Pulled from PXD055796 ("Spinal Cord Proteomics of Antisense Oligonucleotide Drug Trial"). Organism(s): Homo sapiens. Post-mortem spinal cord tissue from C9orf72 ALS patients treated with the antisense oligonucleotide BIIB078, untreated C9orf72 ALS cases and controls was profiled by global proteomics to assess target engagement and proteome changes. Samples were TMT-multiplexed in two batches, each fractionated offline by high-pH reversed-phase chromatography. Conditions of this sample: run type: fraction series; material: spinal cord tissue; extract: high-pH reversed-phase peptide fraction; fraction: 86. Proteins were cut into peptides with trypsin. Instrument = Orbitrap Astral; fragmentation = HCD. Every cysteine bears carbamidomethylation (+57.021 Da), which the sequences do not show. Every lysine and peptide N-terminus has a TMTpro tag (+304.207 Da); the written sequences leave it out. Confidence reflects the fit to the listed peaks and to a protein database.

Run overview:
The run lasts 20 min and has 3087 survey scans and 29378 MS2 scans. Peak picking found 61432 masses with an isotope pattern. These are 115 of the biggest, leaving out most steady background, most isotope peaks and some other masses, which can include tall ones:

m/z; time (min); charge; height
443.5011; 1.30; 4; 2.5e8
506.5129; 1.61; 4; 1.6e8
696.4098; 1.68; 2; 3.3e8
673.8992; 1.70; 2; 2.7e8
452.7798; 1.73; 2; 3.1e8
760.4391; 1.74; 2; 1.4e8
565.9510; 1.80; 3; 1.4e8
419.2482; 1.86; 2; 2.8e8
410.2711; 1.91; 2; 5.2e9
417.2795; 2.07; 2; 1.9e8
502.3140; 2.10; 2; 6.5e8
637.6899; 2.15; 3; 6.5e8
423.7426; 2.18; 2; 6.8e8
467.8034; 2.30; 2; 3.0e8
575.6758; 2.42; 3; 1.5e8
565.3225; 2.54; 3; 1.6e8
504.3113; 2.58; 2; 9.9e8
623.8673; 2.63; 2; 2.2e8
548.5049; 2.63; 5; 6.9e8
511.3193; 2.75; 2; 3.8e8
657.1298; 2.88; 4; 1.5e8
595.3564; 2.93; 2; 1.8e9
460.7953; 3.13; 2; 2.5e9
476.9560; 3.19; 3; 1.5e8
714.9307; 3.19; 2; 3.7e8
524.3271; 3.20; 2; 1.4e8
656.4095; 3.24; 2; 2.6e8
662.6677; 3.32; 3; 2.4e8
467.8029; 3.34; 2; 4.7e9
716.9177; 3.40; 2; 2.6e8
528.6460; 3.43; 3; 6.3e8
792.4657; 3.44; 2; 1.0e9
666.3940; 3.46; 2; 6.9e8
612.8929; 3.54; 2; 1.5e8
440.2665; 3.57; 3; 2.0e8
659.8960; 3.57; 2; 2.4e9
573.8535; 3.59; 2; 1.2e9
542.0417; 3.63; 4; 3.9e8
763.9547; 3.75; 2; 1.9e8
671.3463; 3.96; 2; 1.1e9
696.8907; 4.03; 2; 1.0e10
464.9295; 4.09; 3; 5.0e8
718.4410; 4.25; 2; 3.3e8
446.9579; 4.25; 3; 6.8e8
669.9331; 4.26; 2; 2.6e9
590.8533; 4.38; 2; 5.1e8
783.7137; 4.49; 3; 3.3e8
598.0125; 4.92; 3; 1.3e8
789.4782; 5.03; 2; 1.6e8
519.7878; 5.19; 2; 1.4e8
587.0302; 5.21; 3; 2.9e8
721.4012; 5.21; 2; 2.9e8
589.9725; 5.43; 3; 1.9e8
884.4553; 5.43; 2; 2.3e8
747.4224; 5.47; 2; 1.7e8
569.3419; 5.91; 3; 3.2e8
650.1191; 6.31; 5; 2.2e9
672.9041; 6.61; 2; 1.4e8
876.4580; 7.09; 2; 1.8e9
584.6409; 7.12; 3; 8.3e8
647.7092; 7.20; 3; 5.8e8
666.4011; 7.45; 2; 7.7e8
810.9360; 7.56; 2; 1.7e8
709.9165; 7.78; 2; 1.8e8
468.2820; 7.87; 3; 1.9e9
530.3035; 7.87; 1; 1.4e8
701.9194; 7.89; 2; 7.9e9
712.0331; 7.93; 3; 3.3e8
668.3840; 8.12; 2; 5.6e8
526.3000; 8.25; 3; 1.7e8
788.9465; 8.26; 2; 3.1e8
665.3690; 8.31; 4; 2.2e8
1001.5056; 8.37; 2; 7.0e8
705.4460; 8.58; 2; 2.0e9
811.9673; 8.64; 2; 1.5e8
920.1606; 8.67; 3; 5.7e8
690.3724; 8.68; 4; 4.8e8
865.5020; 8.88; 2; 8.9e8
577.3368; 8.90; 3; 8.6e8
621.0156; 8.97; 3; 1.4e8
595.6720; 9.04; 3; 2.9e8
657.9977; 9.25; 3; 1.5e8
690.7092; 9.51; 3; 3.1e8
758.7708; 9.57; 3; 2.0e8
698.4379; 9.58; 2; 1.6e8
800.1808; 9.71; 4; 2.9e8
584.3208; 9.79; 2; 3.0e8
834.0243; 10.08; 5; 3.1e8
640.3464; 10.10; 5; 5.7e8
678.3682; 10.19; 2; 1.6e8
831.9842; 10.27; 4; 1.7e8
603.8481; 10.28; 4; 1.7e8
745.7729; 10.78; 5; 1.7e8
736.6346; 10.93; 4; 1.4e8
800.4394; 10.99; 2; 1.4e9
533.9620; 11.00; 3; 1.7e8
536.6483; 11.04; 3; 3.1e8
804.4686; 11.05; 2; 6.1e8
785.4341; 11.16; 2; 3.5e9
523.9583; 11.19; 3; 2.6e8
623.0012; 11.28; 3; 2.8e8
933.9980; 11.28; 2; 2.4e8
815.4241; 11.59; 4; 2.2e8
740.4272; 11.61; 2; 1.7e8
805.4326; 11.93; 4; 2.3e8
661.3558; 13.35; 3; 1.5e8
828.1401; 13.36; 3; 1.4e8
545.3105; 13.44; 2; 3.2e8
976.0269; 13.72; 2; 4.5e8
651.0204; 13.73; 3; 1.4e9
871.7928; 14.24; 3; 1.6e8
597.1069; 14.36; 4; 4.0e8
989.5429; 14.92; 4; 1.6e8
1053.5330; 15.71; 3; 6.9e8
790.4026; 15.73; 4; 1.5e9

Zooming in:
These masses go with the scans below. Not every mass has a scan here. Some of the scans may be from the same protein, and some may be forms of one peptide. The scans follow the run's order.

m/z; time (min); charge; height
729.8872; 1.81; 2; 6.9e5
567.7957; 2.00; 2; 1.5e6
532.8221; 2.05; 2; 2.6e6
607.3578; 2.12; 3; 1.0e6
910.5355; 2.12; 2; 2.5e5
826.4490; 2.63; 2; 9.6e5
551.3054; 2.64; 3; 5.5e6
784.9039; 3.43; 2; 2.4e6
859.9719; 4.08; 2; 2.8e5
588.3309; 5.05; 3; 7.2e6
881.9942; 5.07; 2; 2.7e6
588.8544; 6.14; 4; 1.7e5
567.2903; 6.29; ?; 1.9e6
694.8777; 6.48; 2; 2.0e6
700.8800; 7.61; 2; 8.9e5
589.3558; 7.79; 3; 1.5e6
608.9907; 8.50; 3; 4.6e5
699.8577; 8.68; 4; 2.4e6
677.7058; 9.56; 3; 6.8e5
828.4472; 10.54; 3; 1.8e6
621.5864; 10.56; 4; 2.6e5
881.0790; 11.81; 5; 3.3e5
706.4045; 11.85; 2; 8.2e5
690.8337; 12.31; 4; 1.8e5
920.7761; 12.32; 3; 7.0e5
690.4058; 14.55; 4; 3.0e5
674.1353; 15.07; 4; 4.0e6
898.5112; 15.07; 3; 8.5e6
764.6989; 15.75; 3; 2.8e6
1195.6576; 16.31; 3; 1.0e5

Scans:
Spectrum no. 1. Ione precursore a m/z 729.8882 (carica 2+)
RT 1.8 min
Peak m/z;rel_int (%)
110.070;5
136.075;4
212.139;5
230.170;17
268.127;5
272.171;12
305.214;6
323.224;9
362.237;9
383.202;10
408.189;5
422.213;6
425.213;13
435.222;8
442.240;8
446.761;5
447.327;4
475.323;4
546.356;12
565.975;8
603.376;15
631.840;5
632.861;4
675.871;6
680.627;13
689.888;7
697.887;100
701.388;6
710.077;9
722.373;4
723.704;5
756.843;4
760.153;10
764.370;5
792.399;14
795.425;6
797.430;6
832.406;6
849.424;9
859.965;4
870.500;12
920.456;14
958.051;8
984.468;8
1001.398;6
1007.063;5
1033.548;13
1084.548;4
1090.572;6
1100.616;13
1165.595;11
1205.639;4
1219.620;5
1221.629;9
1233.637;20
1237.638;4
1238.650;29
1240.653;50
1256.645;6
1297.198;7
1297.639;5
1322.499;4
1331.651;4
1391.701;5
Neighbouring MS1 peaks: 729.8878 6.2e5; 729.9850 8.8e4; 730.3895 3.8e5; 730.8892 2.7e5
Peptide matches: unknown

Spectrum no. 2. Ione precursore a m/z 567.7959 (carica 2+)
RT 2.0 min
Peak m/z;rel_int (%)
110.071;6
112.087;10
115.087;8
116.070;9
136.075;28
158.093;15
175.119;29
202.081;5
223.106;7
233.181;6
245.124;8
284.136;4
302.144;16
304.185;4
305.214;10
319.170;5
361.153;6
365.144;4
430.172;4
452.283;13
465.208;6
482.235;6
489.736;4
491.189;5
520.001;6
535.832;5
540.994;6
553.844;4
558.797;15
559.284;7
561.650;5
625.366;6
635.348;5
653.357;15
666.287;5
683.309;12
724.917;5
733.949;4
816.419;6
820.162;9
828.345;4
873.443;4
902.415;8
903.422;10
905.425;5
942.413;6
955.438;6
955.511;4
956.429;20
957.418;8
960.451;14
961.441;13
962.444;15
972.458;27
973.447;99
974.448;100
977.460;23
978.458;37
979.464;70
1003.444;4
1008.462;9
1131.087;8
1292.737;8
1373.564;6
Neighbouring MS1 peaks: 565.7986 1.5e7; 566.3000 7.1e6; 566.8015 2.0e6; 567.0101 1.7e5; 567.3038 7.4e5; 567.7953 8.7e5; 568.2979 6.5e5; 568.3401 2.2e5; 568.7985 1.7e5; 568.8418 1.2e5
Peptide matches:
1. FNSYGSR - 0.98
From: Cytoplasmic aconitate hydratase (ACO1, P21399)
Fragment matches: {"112.09": "R-NH3 immonium", "136.08": "Y immonium", "158.09": "y1-NH3", "175.12": "y1", "245.12": "y2-NH3", "302.14": "y3-NH3", "305.21": "cleaved tag", "319.17": "y3", "365.14": "int. NSY", "452.28": "b1", "465.21": "y4-NH3", "482.24": "y4", "559.28": "precursor-NH3++", "625.37": "a3", "635.35": "b3-H2O", "653.36": "b3", "666.29": "y6-NH3", "683.31": "y6", "816.42": "b4", "873.44": "b5"}

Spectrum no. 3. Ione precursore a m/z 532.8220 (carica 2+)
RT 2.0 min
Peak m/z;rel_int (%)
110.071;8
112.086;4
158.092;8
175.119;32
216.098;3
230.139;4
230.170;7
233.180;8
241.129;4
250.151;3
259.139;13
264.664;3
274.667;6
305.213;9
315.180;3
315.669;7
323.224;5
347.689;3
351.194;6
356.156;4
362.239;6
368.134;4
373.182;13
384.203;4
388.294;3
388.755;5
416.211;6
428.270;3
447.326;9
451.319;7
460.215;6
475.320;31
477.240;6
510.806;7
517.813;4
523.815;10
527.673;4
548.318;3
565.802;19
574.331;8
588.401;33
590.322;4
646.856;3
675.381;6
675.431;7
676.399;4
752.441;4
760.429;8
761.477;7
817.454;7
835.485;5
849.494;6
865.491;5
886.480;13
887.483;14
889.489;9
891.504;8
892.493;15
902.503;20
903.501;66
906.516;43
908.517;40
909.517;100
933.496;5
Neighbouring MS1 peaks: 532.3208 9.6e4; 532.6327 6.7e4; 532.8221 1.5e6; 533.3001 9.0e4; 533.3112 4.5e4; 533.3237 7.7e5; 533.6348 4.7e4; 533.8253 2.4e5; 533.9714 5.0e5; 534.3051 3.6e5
Peptide matches:
1. GIISNTR - 0.98
From: VWFA and cache domain-containing protein 1 (CACHD1, Q5VU97)
Fragment matches: {"112.09": "R-NH3 immonium", "158.09": "y1-NH3", "175.12": "y1", "259.14": "y2-NH3", "305.21": "cleaved tag", "362.24": "b1", "373.18": "y3-NH3", "416.21": "int. ISNT", "447.33": "a2", "460.22": "y4-NH3", "475.32": "b2", "477.24": "y4", "523.82": "precursor-H2O++", "588.40": "b3", "590.32": "y5", "675.43": "b4"}

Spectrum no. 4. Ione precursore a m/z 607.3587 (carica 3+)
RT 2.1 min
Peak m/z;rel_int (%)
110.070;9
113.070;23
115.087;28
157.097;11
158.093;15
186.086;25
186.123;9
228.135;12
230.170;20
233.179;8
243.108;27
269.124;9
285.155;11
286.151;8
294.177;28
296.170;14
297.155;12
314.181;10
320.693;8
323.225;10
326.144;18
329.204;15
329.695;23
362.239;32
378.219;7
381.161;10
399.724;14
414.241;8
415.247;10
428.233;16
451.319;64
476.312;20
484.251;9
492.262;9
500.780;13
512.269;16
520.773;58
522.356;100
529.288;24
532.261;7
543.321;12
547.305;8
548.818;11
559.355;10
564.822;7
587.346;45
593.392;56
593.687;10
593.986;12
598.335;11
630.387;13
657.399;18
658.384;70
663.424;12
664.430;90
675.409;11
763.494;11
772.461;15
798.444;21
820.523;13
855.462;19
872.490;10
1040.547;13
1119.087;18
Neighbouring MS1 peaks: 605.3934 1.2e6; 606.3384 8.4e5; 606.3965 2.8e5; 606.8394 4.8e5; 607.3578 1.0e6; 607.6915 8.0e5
Peptide matches:
1. GPQAR[+0.9840]GQGVAAAK - 0.90
From: Coiled-coil and C2 domain-containing protein 1B (CC2D1B, Q5T0F9)
Fragment matches: {"157.10": "int. GV", "158.09": "int. GQ-CO", "186.09": "int. GQ", "228.14": "int. GVA", "243.11": "int. GQG", "285.16": "int. QGV", "286.15": "int. AR[+0.9840]G", "297.16": "int. PQA", "362.24": "b1", "399.72": "b5-NH3++", "428.23": "b6-NH3++", "451.32": "y1", "492.26": "b7-NH3++", "500.78": "b7++", "520.77": "b8-NH3++", "522.36": "y2", "529.29": "b8++", "559.36": "a3", "587.35": "b3", "593.39": "y3", "630.39": "a4", "658.38": "b4", "664.43": "y4", "763.49": "y5", "798.44": "b5-NH3", "820.52": "y6", "855.46": "b6-NH3", "872.49": "b6", "1040.55": "b8-NH3"}

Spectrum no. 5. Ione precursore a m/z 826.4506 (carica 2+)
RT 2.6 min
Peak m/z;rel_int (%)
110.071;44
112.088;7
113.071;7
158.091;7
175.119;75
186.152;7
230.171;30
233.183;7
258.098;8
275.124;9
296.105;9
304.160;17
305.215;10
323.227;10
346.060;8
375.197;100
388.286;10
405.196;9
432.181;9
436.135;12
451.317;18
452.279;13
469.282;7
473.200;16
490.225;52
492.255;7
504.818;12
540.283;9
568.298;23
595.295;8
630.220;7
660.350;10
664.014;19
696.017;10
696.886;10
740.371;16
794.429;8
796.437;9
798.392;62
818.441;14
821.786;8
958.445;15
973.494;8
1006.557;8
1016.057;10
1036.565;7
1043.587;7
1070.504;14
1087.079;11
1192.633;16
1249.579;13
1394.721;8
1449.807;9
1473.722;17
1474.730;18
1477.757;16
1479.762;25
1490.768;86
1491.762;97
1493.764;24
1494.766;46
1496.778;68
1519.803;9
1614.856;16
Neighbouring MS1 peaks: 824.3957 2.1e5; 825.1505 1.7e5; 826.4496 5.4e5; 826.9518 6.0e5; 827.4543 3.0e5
Peptide matches:
1. FKYDDAER - 0.98
From: Elongation factor 1-delta (EEF1D, P29692)
Fragment matches: {"112.09": "R-NH3 immonium", "158.09": "y1-NH3", "175.12": "y1", "304.16": "y2", "305.22": "cleaved tag", "375.20": "y3", "452.28": "b1", "473.20": "y4-NH3", "490.23": "y4", "1477.76": "b7"}

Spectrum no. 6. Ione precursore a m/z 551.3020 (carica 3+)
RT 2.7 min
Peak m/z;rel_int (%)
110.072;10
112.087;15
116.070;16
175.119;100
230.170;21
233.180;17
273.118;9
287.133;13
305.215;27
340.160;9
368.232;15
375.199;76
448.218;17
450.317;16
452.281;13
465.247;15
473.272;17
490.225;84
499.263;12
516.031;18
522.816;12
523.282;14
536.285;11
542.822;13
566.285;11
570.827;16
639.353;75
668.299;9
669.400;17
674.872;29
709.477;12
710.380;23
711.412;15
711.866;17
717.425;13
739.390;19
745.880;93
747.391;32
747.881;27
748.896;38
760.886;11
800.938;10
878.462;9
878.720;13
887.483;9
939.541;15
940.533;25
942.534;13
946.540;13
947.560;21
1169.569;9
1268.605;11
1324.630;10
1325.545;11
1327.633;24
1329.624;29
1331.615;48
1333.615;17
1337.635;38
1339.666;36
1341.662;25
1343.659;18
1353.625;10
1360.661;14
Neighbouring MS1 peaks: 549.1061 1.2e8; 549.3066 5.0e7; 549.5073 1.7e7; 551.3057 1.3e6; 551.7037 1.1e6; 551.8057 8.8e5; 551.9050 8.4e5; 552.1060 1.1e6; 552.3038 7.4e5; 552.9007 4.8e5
The same neutral mass as scan 5, at another charge and at about the same time. Shared peaks include that scan's b1, y1, y3 and y4.
Peptide matches:
1. FKYDDAER - 0.95
From: Elongation factor 1-delta (EEF1D, P29692)
Fragment matches: {"112.09": "R-NH3 immonium", "175.12": "y1", "287.13": "y2-NH3", "305.22": "cleaved tag", "375.20": "y3", "452.28": "b1", "490.23": "y4", "639.35": "b5++", "674.87": "b6++", "739.39": "b7++"}

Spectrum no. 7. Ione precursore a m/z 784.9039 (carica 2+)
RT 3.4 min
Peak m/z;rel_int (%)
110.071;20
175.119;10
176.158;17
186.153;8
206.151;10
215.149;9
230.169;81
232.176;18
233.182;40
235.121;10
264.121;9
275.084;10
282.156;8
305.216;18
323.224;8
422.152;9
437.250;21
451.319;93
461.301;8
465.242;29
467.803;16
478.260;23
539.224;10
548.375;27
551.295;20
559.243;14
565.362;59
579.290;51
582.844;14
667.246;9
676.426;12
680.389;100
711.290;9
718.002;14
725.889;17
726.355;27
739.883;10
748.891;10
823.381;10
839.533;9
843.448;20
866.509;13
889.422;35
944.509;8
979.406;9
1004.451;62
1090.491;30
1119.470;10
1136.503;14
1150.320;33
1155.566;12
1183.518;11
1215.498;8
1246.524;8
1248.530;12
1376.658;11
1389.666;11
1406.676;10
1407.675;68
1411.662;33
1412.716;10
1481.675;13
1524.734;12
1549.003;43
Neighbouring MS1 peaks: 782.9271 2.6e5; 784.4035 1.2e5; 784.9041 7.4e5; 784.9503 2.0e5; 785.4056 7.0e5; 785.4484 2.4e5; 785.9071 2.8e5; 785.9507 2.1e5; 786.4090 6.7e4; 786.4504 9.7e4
Peptide matches:
1. CNFYDNK - 0.99
From: Lysosomal protective protein (CTSA, P10619)
Fragment matches: {"305.22": "cleaved tag", "437.25": "a1", "451.32": "y1", "465.24": "b1", "551.30": "a2", "565.36": "y2", "579.29": "b2", "680.39": "y3", "726.36": "b3", "843.45": "y4", "889.42": "b4", "1004.45": "b5"}

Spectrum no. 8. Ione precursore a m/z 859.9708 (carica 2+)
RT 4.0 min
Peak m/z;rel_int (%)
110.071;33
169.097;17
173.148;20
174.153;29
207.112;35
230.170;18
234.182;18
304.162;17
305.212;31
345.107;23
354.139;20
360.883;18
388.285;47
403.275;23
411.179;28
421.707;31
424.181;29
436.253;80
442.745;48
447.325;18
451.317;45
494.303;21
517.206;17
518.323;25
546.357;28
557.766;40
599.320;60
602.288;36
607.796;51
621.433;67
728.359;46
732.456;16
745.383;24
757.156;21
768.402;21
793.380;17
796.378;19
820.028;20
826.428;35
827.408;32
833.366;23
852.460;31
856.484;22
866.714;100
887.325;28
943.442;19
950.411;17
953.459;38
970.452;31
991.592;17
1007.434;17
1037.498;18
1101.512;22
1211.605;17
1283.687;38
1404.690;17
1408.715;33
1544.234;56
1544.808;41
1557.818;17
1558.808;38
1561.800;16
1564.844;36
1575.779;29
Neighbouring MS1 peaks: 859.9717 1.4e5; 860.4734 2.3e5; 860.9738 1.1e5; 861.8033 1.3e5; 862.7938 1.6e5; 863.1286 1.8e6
Peptide matches:
1. MYENQQLGK - 0.99
From: Unconventional myosin-IXb (MYO9B, Q13459)
Fragment matches: {"305.21": "cleaved tag", "436.25": "b1", "451.32": "y1", "599.32": "b2", "621.43": "y3", "728.36": "b3", "732.46": "y4-NH3", "970.45": "b5", "991.59": "y6", "1211.61": "b7", "1283.69": "y8"}

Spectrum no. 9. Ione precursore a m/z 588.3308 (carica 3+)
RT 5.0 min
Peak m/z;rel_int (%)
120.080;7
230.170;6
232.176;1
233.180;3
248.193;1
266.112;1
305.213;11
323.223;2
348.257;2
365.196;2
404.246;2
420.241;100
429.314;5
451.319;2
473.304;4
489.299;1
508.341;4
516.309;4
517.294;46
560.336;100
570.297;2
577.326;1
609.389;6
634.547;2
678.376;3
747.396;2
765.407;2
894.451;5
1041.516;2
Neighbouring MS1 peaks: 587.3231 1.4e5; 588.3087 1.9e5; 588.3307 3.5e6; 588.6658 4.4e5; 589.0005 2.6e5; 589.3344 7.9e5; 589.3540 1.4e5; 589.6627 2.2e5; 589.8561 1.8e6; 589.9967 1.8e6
Peptide matches:
1. ASGGTSEFITGK - 0.90
From: von Willebrand factor A domain-containing protein 5A (VWA5A, O00534)
Fragment matches: {"120.08": "F immonium", "305.21": "cleaved tag", "348.26": "a1", "451.32": "y1", "508.34": "y2", "577.33": "b4", "609.39": "y3", "678.38": "b5", "747.40": "b6-H2O", "765.41": "b6", "894.45": "b7", "1041.52": "b8"}

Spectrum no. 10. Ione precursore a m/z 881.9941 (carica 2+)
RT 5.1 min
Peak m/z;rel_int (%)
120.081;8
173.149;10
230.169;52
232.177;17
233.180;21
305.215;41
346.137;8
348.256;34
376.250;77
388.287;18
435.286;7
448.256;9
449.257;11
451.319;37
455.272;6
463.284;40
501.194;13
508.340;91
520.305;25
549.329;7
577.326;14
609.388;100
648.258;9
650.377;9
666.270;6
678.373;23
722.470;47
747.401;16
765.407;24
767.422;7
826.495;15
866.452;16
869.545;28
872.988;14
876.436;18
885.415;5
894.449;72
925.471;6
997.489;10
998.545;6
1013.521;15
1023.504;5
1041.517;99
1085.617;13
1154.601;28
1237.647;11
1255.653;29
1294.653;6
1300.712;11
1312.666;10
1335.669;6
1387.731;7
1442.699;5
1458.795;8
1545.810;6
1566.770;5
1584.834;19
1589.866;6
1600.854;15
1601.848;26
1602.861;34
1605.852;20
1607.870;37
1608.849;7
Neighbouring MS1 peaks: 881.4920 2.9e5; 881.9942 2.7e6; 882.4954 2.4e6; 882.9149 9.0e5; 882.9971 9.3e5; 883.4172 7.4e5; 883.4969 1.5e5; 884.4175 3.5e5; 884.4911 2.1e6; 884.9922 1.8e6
Same neutral mass as scan 9, at another charge and at about the same time. Shared peaks include scan 9's b4, b5, b6, b7, b8, y1, y2 and y3.
Peptide matches:
1. ASGGTSEFITGK - 0.99
From: von Willebrand factor A domain-containing protein 5A (VWA5A, O00534)
Fragment matches: {"120.08": "F immonium", "305.22": "cleaved tag", "348.26": "a1", "376.25": "b1", "435.29": "a2", "451.32": "y1", "463.28": "b2", "508.34": "y2", "520.31": "b3", "549.33": "a4", "577.33": "b4", "609.39": "y3", "650.38": "a5", "678.37": "b5", "722.47": "y4", "747.40": "b6-H2O", "765.41": "b6", "866.45": "a7", "869.55": "y5", "872.99": "precursor-H2O++", "876.44": "b7-H2O", "894.45": "b7", "1013.52": "a8", "1023.50": "b8-H2O", "1041.52": "b8", "1085.62": "y7", "1154.60": "b9", "1237.65": "b10-H2O", "1255.65": "b10", "1294.65": "b11-H2O", "1300.71": "y10", "1312.67": "b11", "1387.73": "y11"}

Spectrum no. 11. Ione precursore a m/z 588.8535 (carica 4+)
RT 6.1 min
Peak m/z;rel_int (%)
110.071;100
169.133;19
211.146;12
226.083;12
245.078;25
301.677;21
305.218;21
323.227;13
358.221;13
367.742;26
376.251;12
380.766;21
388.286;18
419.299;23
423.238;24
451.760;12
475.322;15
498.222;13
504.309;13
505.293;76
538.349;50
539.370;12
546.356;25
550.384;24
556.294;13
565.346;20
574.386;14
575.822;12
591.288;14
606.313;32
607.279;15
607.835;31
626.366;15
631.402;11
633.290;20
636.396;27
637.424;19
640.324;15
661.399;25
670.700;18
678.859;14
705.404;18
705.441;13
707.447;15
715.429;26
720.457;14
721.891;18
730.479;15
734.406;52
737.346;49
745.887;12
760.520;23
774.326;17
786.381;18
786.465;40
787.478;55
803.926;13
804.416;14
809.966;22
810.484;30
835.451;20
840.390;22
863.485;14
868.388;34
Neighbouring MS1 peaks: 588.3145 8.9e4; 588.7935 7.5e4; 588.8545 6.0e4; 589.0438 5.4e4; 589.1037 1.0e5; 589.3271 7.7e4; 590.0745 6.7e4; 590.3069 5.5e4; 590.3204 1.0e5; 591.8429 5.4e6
Peptide matches:
1. AEPLAVGKEDPVSK - 0.99
From: G protein-regulated inducer of neurite outgrowth 1 (GPRIN1, Q7Z2K8)
Fragment matches: {"367.74": "y4++", "376.25": "b1", "505.29": "b2", "538.35": "y2", "637.42": "y3", "715.43": "b4", "786.47": "b5", "809.97": "b10++", "810.48": "y10-H2O++"}

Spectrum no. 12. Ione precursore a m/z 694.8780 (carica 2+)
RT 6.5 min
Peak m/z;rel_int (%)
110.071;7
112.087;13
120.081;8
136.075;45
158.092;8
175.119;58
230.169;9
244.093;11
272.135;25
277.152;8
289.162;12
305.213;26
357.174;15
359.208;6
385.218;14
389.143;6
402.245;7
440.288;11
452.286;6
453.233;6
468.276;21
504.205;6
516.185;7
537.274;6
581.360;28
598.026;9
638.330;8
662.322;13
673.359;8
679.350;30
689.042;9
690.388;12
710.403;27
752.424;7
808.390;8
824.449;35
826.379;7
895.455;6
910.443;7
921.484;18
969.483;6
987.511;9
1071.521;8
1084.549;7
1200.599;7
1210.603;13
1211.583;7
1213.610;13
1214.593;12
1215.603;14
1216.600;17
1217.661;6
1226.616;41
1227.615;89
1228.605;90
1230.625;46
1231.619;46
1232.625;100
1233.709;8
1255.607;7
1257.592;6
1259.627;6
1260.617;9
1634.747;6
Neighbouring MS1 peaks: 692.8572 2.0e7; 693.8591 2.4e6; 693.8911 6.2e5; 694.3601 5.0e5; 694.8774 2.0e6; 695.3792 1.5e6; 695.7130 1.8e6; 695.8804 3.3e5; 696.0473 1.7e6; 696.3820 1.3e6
Peptide matches:
1. YLENYLNR - 0.99
From: Phospholipase D2 (PLD2, O14939)
Fragment matches: {"112.09": "R-NH3 immonium", "136.08": "Y immonium", "158.09": "y1-NH3", "175.12": "y1", "272.14": "y2-NH3", "289.16": "y2", "305.21": "cleaved tag", "357.17": "int. LEN", "385.22": "y3-NH3", "402.25": "y3", "468.28": "b1", "581.36": "b2", "662.32": "y5-NH3", "679.35": "y5", "710.40": "b3", "808.39": "y6", "824.45": "b4", "921.48": "y7", "987.51": "b5"}

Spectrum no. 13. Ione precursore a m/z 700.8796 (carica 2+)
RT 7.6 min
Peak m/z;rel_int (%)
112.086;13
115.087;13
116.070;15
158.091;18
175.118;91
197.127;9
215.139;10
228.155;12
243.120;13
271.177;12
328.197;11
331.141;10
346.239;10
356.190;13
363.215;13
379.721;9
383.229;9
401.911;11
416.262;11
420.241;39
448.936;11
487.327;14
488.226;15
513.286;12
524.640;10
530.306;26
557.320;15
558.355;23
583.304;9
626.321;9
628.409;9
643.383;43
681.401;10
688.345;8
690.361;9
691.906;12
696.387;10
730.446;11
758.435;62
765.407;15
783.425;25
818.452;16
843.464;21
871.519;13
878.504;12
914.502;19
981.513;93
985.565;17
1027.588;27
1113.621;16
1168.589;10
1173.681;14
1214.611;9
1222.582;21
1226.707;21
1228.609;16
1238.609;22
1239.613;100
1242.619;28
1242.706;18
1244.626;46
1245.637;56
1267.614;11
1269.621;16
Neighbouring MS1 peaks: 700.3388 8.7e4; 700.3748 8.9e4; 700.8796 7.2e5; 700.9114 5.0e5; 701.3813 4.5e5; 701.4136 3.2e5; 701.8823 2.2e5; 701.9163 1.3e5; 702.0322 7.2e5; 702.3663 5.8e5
Peptide matches:
1. DYISICGLR - 0.99
From: Phospholipase D2 (PLD2, O14939)
Fragment matches: {"112.09": "R-NH3 immonium", "158.09": "y1-NH3", "175.12": "y1", "271.18": "y2-NH3", "328.20": "y3-NH3", "331.14": "int. ICG", "420.24": "b1", "488.23": "y4-NH3", "583.30": "b2", "688.35": "y6-NH3", "696.39": "b3", "765.41": "b4-H2O", "783.43": "b4", "818.45": "y7", "981.51": "y8"}

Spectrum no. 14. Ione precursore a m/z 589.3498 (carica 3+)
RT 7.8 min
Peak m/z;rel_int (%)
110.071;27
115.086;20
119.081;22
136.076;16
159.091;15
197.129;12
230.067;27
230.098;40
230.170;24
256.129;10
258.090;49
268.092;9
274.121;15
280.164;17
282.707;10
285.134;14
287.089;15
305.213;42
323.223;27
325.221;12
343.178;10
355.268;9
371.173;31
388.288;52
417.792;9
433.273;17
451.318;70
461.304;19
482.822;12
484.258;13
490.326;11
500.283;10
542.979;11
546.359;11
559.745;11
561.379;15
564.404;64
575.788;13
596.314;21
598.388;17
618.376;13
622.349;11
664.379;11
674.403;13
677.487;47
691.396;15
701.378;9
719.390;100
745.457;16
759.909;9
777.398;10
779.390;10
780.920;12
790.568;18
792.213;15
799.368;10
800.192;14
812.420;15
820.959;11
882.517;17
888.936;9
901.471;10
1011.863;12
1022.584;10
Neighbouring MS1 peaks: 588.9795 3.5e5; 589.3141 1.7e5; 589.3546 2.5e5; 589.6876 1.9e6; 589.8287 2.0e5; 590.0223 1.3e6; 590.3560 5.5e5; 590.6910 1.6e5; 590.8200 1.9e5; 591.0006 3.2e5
Peptide matches: no confident match

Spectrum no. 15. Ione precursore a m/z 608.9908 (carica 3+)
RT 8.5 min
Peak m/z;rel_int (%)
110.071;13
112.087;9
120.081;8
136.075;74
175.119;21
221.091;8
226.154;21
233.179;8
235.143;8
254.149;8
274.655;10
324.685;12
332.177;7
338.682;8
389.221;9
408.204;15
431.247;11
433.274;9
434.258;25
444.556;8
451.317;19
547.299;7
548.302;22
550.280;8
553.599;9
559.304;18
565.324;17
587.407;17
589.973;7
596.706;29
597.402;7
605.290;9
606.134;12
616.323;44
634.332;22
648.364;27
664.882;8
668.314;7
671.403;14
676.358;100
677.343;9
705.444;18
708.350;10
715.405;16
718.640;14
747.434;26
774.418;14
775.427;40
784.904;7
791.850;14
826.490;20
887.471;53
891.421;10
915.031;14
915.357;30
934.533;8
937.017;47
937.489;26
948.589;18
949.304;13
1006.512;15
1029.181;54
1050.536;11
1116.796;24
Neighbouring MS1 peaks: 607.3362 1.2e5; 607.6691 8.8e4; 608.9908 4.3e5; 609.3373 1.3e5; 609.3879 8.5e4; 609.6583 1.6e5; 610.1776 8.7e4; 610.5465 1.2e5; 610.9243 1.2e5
Peptide matches:
1. EGGQVYGTLGGMLT[-18.0106]R - 0.80
From: Proteasome subunit beta type-9 (PSMB9, P28065), if the peptide is right
Fragment matches: {"112.09": "R-NH3 immonium", "136.08": "Y immonium", "175.12": "y1", "434.26": "b1", "548.30": "b3", "559.30": "y5", "616.32": "y6", "648.36": "a4", "676.36": "b4", "747.43": "a5", "775.43": "b5", "887.47": "y9", "1050.54": "y10"}

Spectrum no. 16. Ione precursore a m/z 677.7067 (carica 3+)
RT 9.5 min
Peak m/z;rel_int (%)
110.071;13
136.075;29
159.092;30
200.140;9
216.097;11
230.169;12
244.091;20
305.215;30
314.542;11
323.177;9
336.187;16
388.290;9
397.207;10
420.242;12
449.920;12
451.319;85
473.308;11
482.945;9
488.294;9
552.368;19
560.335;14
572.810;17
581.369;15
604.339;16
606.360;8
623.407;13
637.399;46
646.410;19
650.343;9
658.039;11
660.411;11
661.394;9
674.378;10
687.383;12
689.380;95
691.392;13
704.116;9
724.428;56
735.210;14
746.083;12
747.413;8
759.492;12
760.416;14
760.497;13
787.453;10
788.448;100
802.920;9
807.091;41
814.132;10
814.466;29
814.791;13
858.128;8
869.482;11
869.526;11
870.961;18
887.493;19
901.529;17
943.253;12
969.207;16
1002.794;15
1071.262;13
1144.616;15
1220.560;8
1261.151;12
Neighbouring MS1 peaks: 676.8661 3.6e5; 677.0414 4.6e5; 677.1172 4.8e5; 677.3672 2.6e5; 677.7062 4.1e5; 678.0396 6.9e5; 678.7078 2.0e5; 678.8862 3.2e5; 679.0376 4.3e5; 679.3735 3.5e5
Peptide matches:
1. PASEVINEYSWK - 0.99
From: Vesicle transport protein USE1 (USE1, Q9NZ43)
Fragment matches: {"136.08": "Y immonium", "159.09": "W immonium", "216.10": "int. NE-CO", "244.09": "int. NE", "305.22": "cleaved tag", "451.32": "y1", "473.31": "b2", "560.34": "b3", "637.40": "y2", "689.38": "b4", "724.43": "y3", "788.45": "b5", "869.48": "y4-H2O", "887.49": "y4", "901.53": "b6", "1144.62": "b8"}

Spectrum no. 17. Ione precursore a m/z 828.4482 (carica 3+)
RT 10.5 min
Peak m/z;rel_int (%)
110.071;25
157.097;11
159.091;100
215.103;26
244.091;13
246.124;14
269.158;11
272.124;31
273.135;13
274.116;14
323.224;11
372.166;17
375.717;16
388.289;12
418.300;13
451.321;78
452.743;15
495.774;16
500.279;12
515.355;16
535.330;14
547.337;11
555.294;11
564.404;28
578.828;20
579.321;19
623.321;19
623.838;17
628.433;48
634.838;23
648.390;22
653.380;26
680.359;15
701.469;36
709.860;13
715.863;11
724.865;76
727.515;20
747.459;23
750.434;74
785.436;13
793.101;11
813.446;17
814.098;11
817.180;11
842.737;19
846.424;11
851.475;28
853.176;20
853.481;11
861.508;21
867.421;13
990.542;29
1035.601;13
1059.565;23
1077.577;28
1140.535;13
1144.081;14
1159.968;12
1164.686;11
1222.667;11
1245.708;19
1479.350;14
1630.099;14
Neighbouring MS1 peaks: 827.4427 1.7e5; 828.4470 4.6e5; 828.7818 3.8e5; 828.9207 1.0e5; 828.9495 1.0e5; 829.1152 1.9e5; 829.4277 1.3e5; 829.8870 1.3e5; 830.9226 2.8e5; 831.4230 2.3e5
Peptide matches:
1. IETVNESWNALATPSDK - 0.99
From: Cytoplasmic aconitate hydratase (ACO1, P21399)
Fragment matches: {"159.09": "W immonium", "372.17": "int. WNA", "375.72": "y4++", "418.30": "b1", "451.32": "y1", "547.34": "b2", "648.39": "b3", "653.38": "y3", "747.46": "b4", "750.43": "y4", "851.48": "y5", "861.51": "b5", "990.54": "b6", "1035.60": "y7", "1059.57": "b7-H2O", "1077.58": "b7"}

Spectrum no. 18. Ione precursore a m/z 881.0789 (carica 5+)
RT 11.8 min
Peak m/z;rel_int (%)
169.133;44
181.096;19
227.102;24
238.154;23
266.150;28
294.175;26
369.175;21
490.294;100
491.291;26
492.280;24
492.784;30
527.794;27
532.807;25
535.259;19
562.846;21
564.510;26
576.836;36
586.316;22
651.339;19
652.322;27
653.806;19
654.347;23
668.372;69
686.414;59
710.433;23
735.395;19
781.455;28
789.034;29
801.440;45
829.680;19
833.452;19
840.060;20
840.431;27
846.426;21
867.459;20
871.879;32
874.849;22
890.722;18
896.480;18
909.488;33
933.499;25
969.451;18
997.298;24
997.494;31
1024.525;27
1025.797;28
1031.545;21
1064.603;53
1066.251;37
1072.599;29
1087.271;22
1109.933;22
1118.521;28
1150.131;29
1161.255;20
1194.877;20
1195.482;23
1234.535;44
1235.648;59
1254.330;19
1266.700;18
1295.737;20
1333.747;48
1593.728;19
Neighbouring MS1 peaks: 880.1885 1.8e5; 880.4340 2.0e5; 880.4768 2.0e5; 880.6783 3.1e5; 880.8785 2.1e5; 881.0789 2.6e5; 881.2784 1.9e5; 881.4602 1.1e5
Peptide matches:
1. GQPVDLSAMPPAPEDLKPQQASQAPTAPSVIPPAVER with an M+3 precursor - 0.60
From: Coiled-coil and C2 domain-containing protein 1B (CC2D1B, Q5T0F9), if the peptide is right
Fragment matches: {"266.15": "int. PPA", "490.29": "b2", "532.81": "y10++", "651.34": "y6-NH3", "668.37": "y6", "686.41": "b4", "781.46": "y7", "801.44": "b5", "1064.60": "y10", "1072.60": "b8", "1333.75": "y13"}

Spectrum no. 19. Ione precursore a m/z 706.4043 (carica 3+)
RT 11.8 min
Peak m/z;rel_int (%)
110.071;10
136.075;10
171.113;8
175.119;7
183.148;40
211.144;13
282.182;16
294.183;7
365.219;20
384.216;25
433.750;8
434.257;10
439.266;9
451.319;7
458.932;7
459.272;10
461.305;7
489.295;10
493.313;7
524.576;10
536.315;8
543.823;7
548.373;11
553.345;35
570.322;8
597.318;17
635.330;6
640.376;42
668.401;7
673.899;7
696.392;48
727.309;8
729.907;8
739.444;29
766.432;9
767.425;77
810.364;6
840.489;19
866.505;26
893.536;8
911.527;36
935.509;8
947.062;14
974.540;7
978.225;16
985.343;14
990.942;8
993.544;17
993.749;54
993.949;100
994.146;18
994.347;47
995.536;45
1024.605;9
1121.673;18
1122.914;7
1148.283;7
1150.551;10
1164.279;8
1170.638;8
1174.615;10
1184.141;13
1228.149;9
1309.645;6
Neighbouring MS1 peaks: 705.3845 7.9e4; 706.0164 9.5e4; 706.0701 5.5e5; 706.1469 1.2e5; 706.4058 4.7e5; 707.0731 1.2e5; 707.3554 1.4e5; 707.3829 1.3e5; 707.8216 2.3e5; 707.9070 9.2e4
Peptide matches:
1. EYVAVEPLATVSPPLAR with an M+1 precursor - 0.99
From: Phospholipase D2 (PLD2, O14939)
Fragment matches: {"136.08": "Y immonium", "171.11": "int. VA", "175.12": "y1", "183.15": "int. PL-CO", "211.14": "int. PL", "282.18": "int. PLA", "434.26": "b1", "439.27": "y4-NH3", "536.32": "y5-NH3", "553.35": "y5", "597.32": "b2", "640.38": "y6", "668.40": "a3", "696.39": "b3", "739.44": "y7", "767.43": "b4", "840.49": "y8", "866.51": "b5", "911.53": "y9", "995.54": "b6", "1024.61": "y10", "1121.67": "y11"}

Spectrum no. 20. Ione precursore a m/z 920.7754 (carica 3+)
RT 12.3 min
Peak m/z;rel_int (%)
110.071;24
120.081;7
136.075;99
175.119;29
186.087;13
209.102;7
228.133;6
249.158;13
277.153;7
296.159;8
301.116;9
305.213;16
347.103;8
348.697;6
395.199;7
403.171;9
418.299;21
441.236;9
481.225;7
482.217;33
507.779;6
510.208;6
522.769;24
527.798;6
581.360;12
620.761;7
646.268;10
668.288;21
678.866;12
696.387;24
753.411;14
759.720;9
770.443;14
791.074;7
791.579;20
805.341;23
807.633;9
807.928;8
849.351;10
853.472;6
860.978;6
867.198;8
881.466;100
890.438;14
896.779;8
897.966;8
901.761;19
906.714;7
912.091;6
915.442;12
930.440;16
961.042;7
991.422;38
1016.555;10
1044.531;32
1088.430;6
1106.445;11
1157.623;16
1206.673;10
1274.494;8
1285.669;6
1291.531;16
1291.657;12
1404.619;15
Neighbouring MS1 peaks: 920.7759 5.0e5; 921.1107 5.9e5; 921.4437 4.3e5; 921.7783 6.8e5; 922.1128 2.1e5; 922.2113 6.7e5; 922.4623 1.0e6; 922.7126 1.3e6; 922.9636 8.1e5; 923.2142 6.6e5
Peptide matches:
1. IYDGQYLQALNADWHADCFR - 0.99
From: LIM domain kinase 1 (LIMK1, P53667)
Fragment matches: {"110.07": "H immonium", "120.08": "F immonium", "136.08": "Y immonium", "175.12": "y1", "186.09": "int. GQ", "209.10": "int. HA", "228.13": "int. LN", "249.16": "int. YL-CO", "277.15": "int. YL", "301.12": "int. DGQ", "305.21": "cleaved tag", "347.10": "int. ADC", "403.17": "y6++", "418.30": "b1", "482.22": "y3", "510.21": "int. ADWH", "581.36": "b2", "646.27": "y10++", "668.29": "y5", "696.39": "b3", "753.41": "b4", "805.34": "y6", "853.47": "a5", "881.47": "b5", "991.42": "y7", "1044.53": "b6", "1088.43": "y8-H2O", "1106.45": "y8", "1157.62": "b7", "1274.49": "y10-NH3", "1285.67": "b8", "1291.53": "y10", "1404.62": "y11"}

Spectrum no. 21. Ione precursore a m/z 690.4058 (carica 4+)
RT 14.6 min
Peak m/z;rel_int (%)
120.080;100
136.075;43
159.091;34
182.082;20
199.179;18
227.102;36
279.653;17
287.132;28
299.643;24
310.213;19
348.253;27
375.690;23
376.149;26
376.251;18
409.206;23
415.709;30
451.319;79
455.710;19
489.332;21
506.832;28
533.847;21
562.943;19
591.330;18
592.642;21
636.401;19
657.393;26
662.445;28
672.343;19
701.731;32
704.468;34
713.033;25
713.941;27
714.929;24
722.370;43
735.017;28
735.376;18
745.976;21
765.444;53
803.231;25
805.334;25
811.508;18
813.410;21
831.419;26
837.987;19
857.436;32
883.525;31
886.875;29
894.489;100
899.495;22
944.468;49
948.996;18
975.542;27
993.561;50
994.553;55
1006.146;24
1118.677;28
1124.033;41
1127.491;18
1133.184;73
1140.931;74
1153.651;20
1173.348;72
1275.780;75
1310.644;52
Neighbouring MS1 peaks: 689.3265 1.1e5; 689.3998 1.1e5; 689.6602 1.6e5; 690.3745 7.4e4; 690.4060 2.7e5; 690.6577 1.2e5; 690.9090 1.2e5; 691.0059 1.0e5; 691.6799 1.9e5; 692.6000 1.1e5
Peptide matches:
1. ALFEEVPELLTEAEKK - 0.99
From: Bifunctional purine biosynthesis protein ATIC (ATIC, P31939)
Fragment matches: {"120.08": "F immonium", "348.25": "a1", "376.25": "b1", "451.32": "y1", "489.33": "b2", "506.83": "y3++", "533.85": "y4-NH3++", "636.40": "b3", "657.39": "y6++", "713.94": "y7++", "765.44": "b4", "883.53": "y10++", "894.49": "b5", "975.54": "b6-H2O", "993.56": "b6"}

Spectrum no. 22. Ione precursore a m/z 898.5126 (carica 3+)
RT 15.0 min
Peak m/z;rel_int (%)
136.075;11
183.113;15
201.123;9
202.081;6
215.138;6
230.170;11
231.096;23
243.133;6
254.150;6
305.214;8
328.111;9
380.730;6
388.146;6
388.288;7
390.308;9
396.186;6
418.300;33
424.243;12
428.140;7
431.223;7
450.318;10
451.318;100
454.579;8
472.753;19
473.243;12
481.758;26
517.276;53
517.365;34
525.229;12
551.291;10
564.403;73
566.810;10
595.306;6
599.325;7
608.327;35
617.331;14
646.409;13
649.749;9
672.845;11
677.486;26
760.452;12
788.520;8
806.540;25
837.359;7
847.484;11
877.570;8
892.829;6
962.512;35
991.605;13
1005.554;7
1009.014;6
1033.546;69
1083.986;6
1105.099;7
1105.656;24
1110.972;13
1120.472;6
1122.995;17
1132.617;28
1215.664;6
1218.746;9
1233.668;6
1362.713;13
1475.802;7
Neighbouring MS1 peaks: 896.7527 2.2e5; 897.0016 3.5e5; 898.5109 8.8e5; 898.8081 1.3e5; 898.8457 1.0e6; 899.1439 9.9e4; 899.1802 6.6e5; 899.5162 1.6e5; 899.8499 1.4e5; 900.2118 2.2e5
Peptide matches:
1. IVENSDAVTEILNNAELLK - 0.99
From: 26S proteasome non-ATPase regulatory subunit 5 (PSMD5, Q16401)
Fragment matches: {"183.11": "int. VT-H2O", "201.12": "int. VT", "202.08": "int. NS", "215.14": "int. EI-CO", "231.10": "int. TE", "243.13": "int. EI", "305.21": "cleaved tag", "388.15": "int. NSDA", "390.31": "a1", "418.30": "b1", "451.32": "y1", "517.37": "b2", "564.40": "y2", "646.41": "b3", "677.49": "y3", "760.45": "b4", "788.52": "y4-H2O", "806.54": "y4", "847.48": "b5", "877.57": "y5", "892.83": "precursor-NH3+++", "962.51": "b6", "991.61": "y6", "1005.55": "a7", "1033.55": "b7", "1105.66": "y7", "1132.62": "b8", "1215.66": "b9-H2O", "1218.75": "y8", "1233.67": "b9", "1362.71": "b10", "1475.80": "b11"}

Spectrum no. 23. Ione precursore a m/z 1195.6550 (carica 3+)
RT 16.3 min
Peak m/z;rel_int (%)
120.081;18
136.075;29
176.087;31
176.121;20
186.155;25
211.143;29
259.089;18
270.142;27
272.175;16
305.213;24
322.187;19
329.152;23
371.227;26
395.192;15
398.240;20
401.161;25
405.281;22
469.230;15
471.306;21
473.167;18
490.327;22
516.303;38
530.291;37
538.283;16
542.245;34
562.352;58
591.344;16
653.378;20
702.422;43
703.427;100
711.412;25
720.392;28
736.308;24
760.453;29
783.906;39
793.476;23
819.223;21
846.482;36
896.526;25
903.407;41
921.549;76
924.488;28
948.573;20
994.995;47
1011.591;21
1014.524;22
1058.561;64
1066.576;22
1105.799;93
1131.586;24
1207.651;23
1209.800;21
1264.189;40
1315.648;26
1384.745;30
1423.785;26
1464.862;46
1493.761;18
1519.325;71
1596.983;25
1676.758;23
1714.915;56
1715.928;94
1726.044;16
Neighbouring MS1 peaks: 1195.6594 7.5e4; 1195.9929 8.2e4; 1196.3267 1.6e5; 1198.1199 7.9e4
Peptide matches:
1. GEVLPEEITEESLEESVGKPLYLIFR - 0.90
From: Integrator complex subunit 3 (INTS3, Q68E01)
Fragment matches: {"120.08": "F immonium", "136.08": "Y immonium", "305.21": "cleaved tag", "322.19": "y2", "562.35": "a3", "703.43": "b4", "711.41": "y5", "921.55": "y7", "1058.56": "b7", "1207.65": "y18++", "1264.19": "y19++", "1384.75": "y21-NH3++", "1519.33": "b22++", "1596.98": "y11", "1726.04": "y12"}

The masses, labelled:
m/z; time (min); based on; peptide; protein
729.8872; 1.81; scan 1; unknown; -
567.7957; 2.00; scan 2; FNSYGSR; ACO1
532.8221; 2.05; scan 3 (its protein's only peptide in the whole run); GIISNTR; CACHD1 (rests on one peptide)
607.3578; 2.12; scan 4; GPQAR[+0.9840]GQGVAAAK; CC2D1B
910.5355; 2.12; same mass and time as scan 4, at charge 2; GPQAR[+0.9840]GQGVAAAK; CC2D1B
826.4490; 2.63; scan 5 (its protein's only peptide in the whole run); FKYDDAER; EEF1D (rests on one peptide)
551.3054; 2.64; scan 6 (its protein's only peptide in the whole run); FKYDDAER; EEF1D (rests on one peptide)
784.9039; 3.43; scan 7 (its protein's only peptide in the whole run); CNFYDNK; CTSA (rests on one peptide)
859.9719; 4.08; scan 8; MYENQQLGK; MYO9B
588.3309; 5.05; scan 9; ASGGTSEFITGK; VWA5A
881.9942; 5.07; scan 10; ASGGTSEFITGK; VWA5A
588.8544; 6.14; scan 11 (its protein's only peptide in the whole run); AEPLAVGKEDPVSK; GPRIN1 (rests on one peptide)
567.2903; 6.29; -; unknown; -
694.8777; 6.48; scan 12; YLENYLNR; PLD2
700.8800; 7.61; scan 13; DYISICGLR; PLD2
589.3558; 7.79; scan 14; unknown; -
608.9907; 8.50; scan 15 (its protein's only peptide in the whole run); EGGQVYGTLGGMLT[-18.0106]R (uncertain); PSMB9, if the peptide is right (rests on one peptide)
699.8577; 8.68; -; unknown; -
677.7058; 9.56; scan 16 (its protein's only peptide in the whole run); PASEVINEYSWK; USE1 (rests on one peptide)
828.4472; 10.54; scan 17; IETVNESWNALATPSDK; ACO1
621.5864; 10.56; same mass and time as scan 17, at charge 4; IETVNESWNALATPSDK; ACO1
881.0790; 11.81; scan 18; GQPVDLSAMPPAPEDLKPQQASQAPTAPSVIPPAVER with an M+3 precursor (uncertain); CC2D1B, if the peptide is right
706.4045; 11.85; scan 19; EYVAVEPLATVSPPLAR with an M+1 precursor; PLD2
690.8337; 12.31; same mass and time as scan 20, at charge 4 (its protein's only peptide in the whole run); IYDGQYLQALNADWHADCFR; LIMK1 (rests on one peptide)
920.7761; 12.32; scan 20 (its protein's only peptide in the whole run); IYDGQYLQALNADWHADCFR; LIMK1 (rests on one peptide)
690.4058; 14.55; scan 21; ALFEEVPELLTEAEKK; ATIC
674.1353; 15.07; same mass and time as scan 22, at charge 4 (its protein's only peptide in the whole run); IVENSDAVTEILNNAELLK; PSMD5 (rests on one peptide)
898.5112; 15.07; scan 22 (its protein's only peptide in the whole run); IVENSDAVTEILNNAELLK; PSMD5 (rests on one peptide)
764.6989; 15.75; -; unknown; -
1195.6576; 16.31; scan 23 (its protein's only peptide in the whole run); GEVLPEEITEESLEESVGKPLYLIFR; INTS3 (rests on one peptide)

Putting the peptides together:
- Scans 2 and 17: 2 peptides of Cytoplasmic aconitate hydratase (ACO1, P21399). These scans cover residues 616-632 and 706-712 of its 889 residues.
- Scans 12, 13 and 19: 3 peptides of Phospholipase D2 (PLD2, O14939). These scans cover residues 165-172, 731-739 and 877-893 of its 933 residues.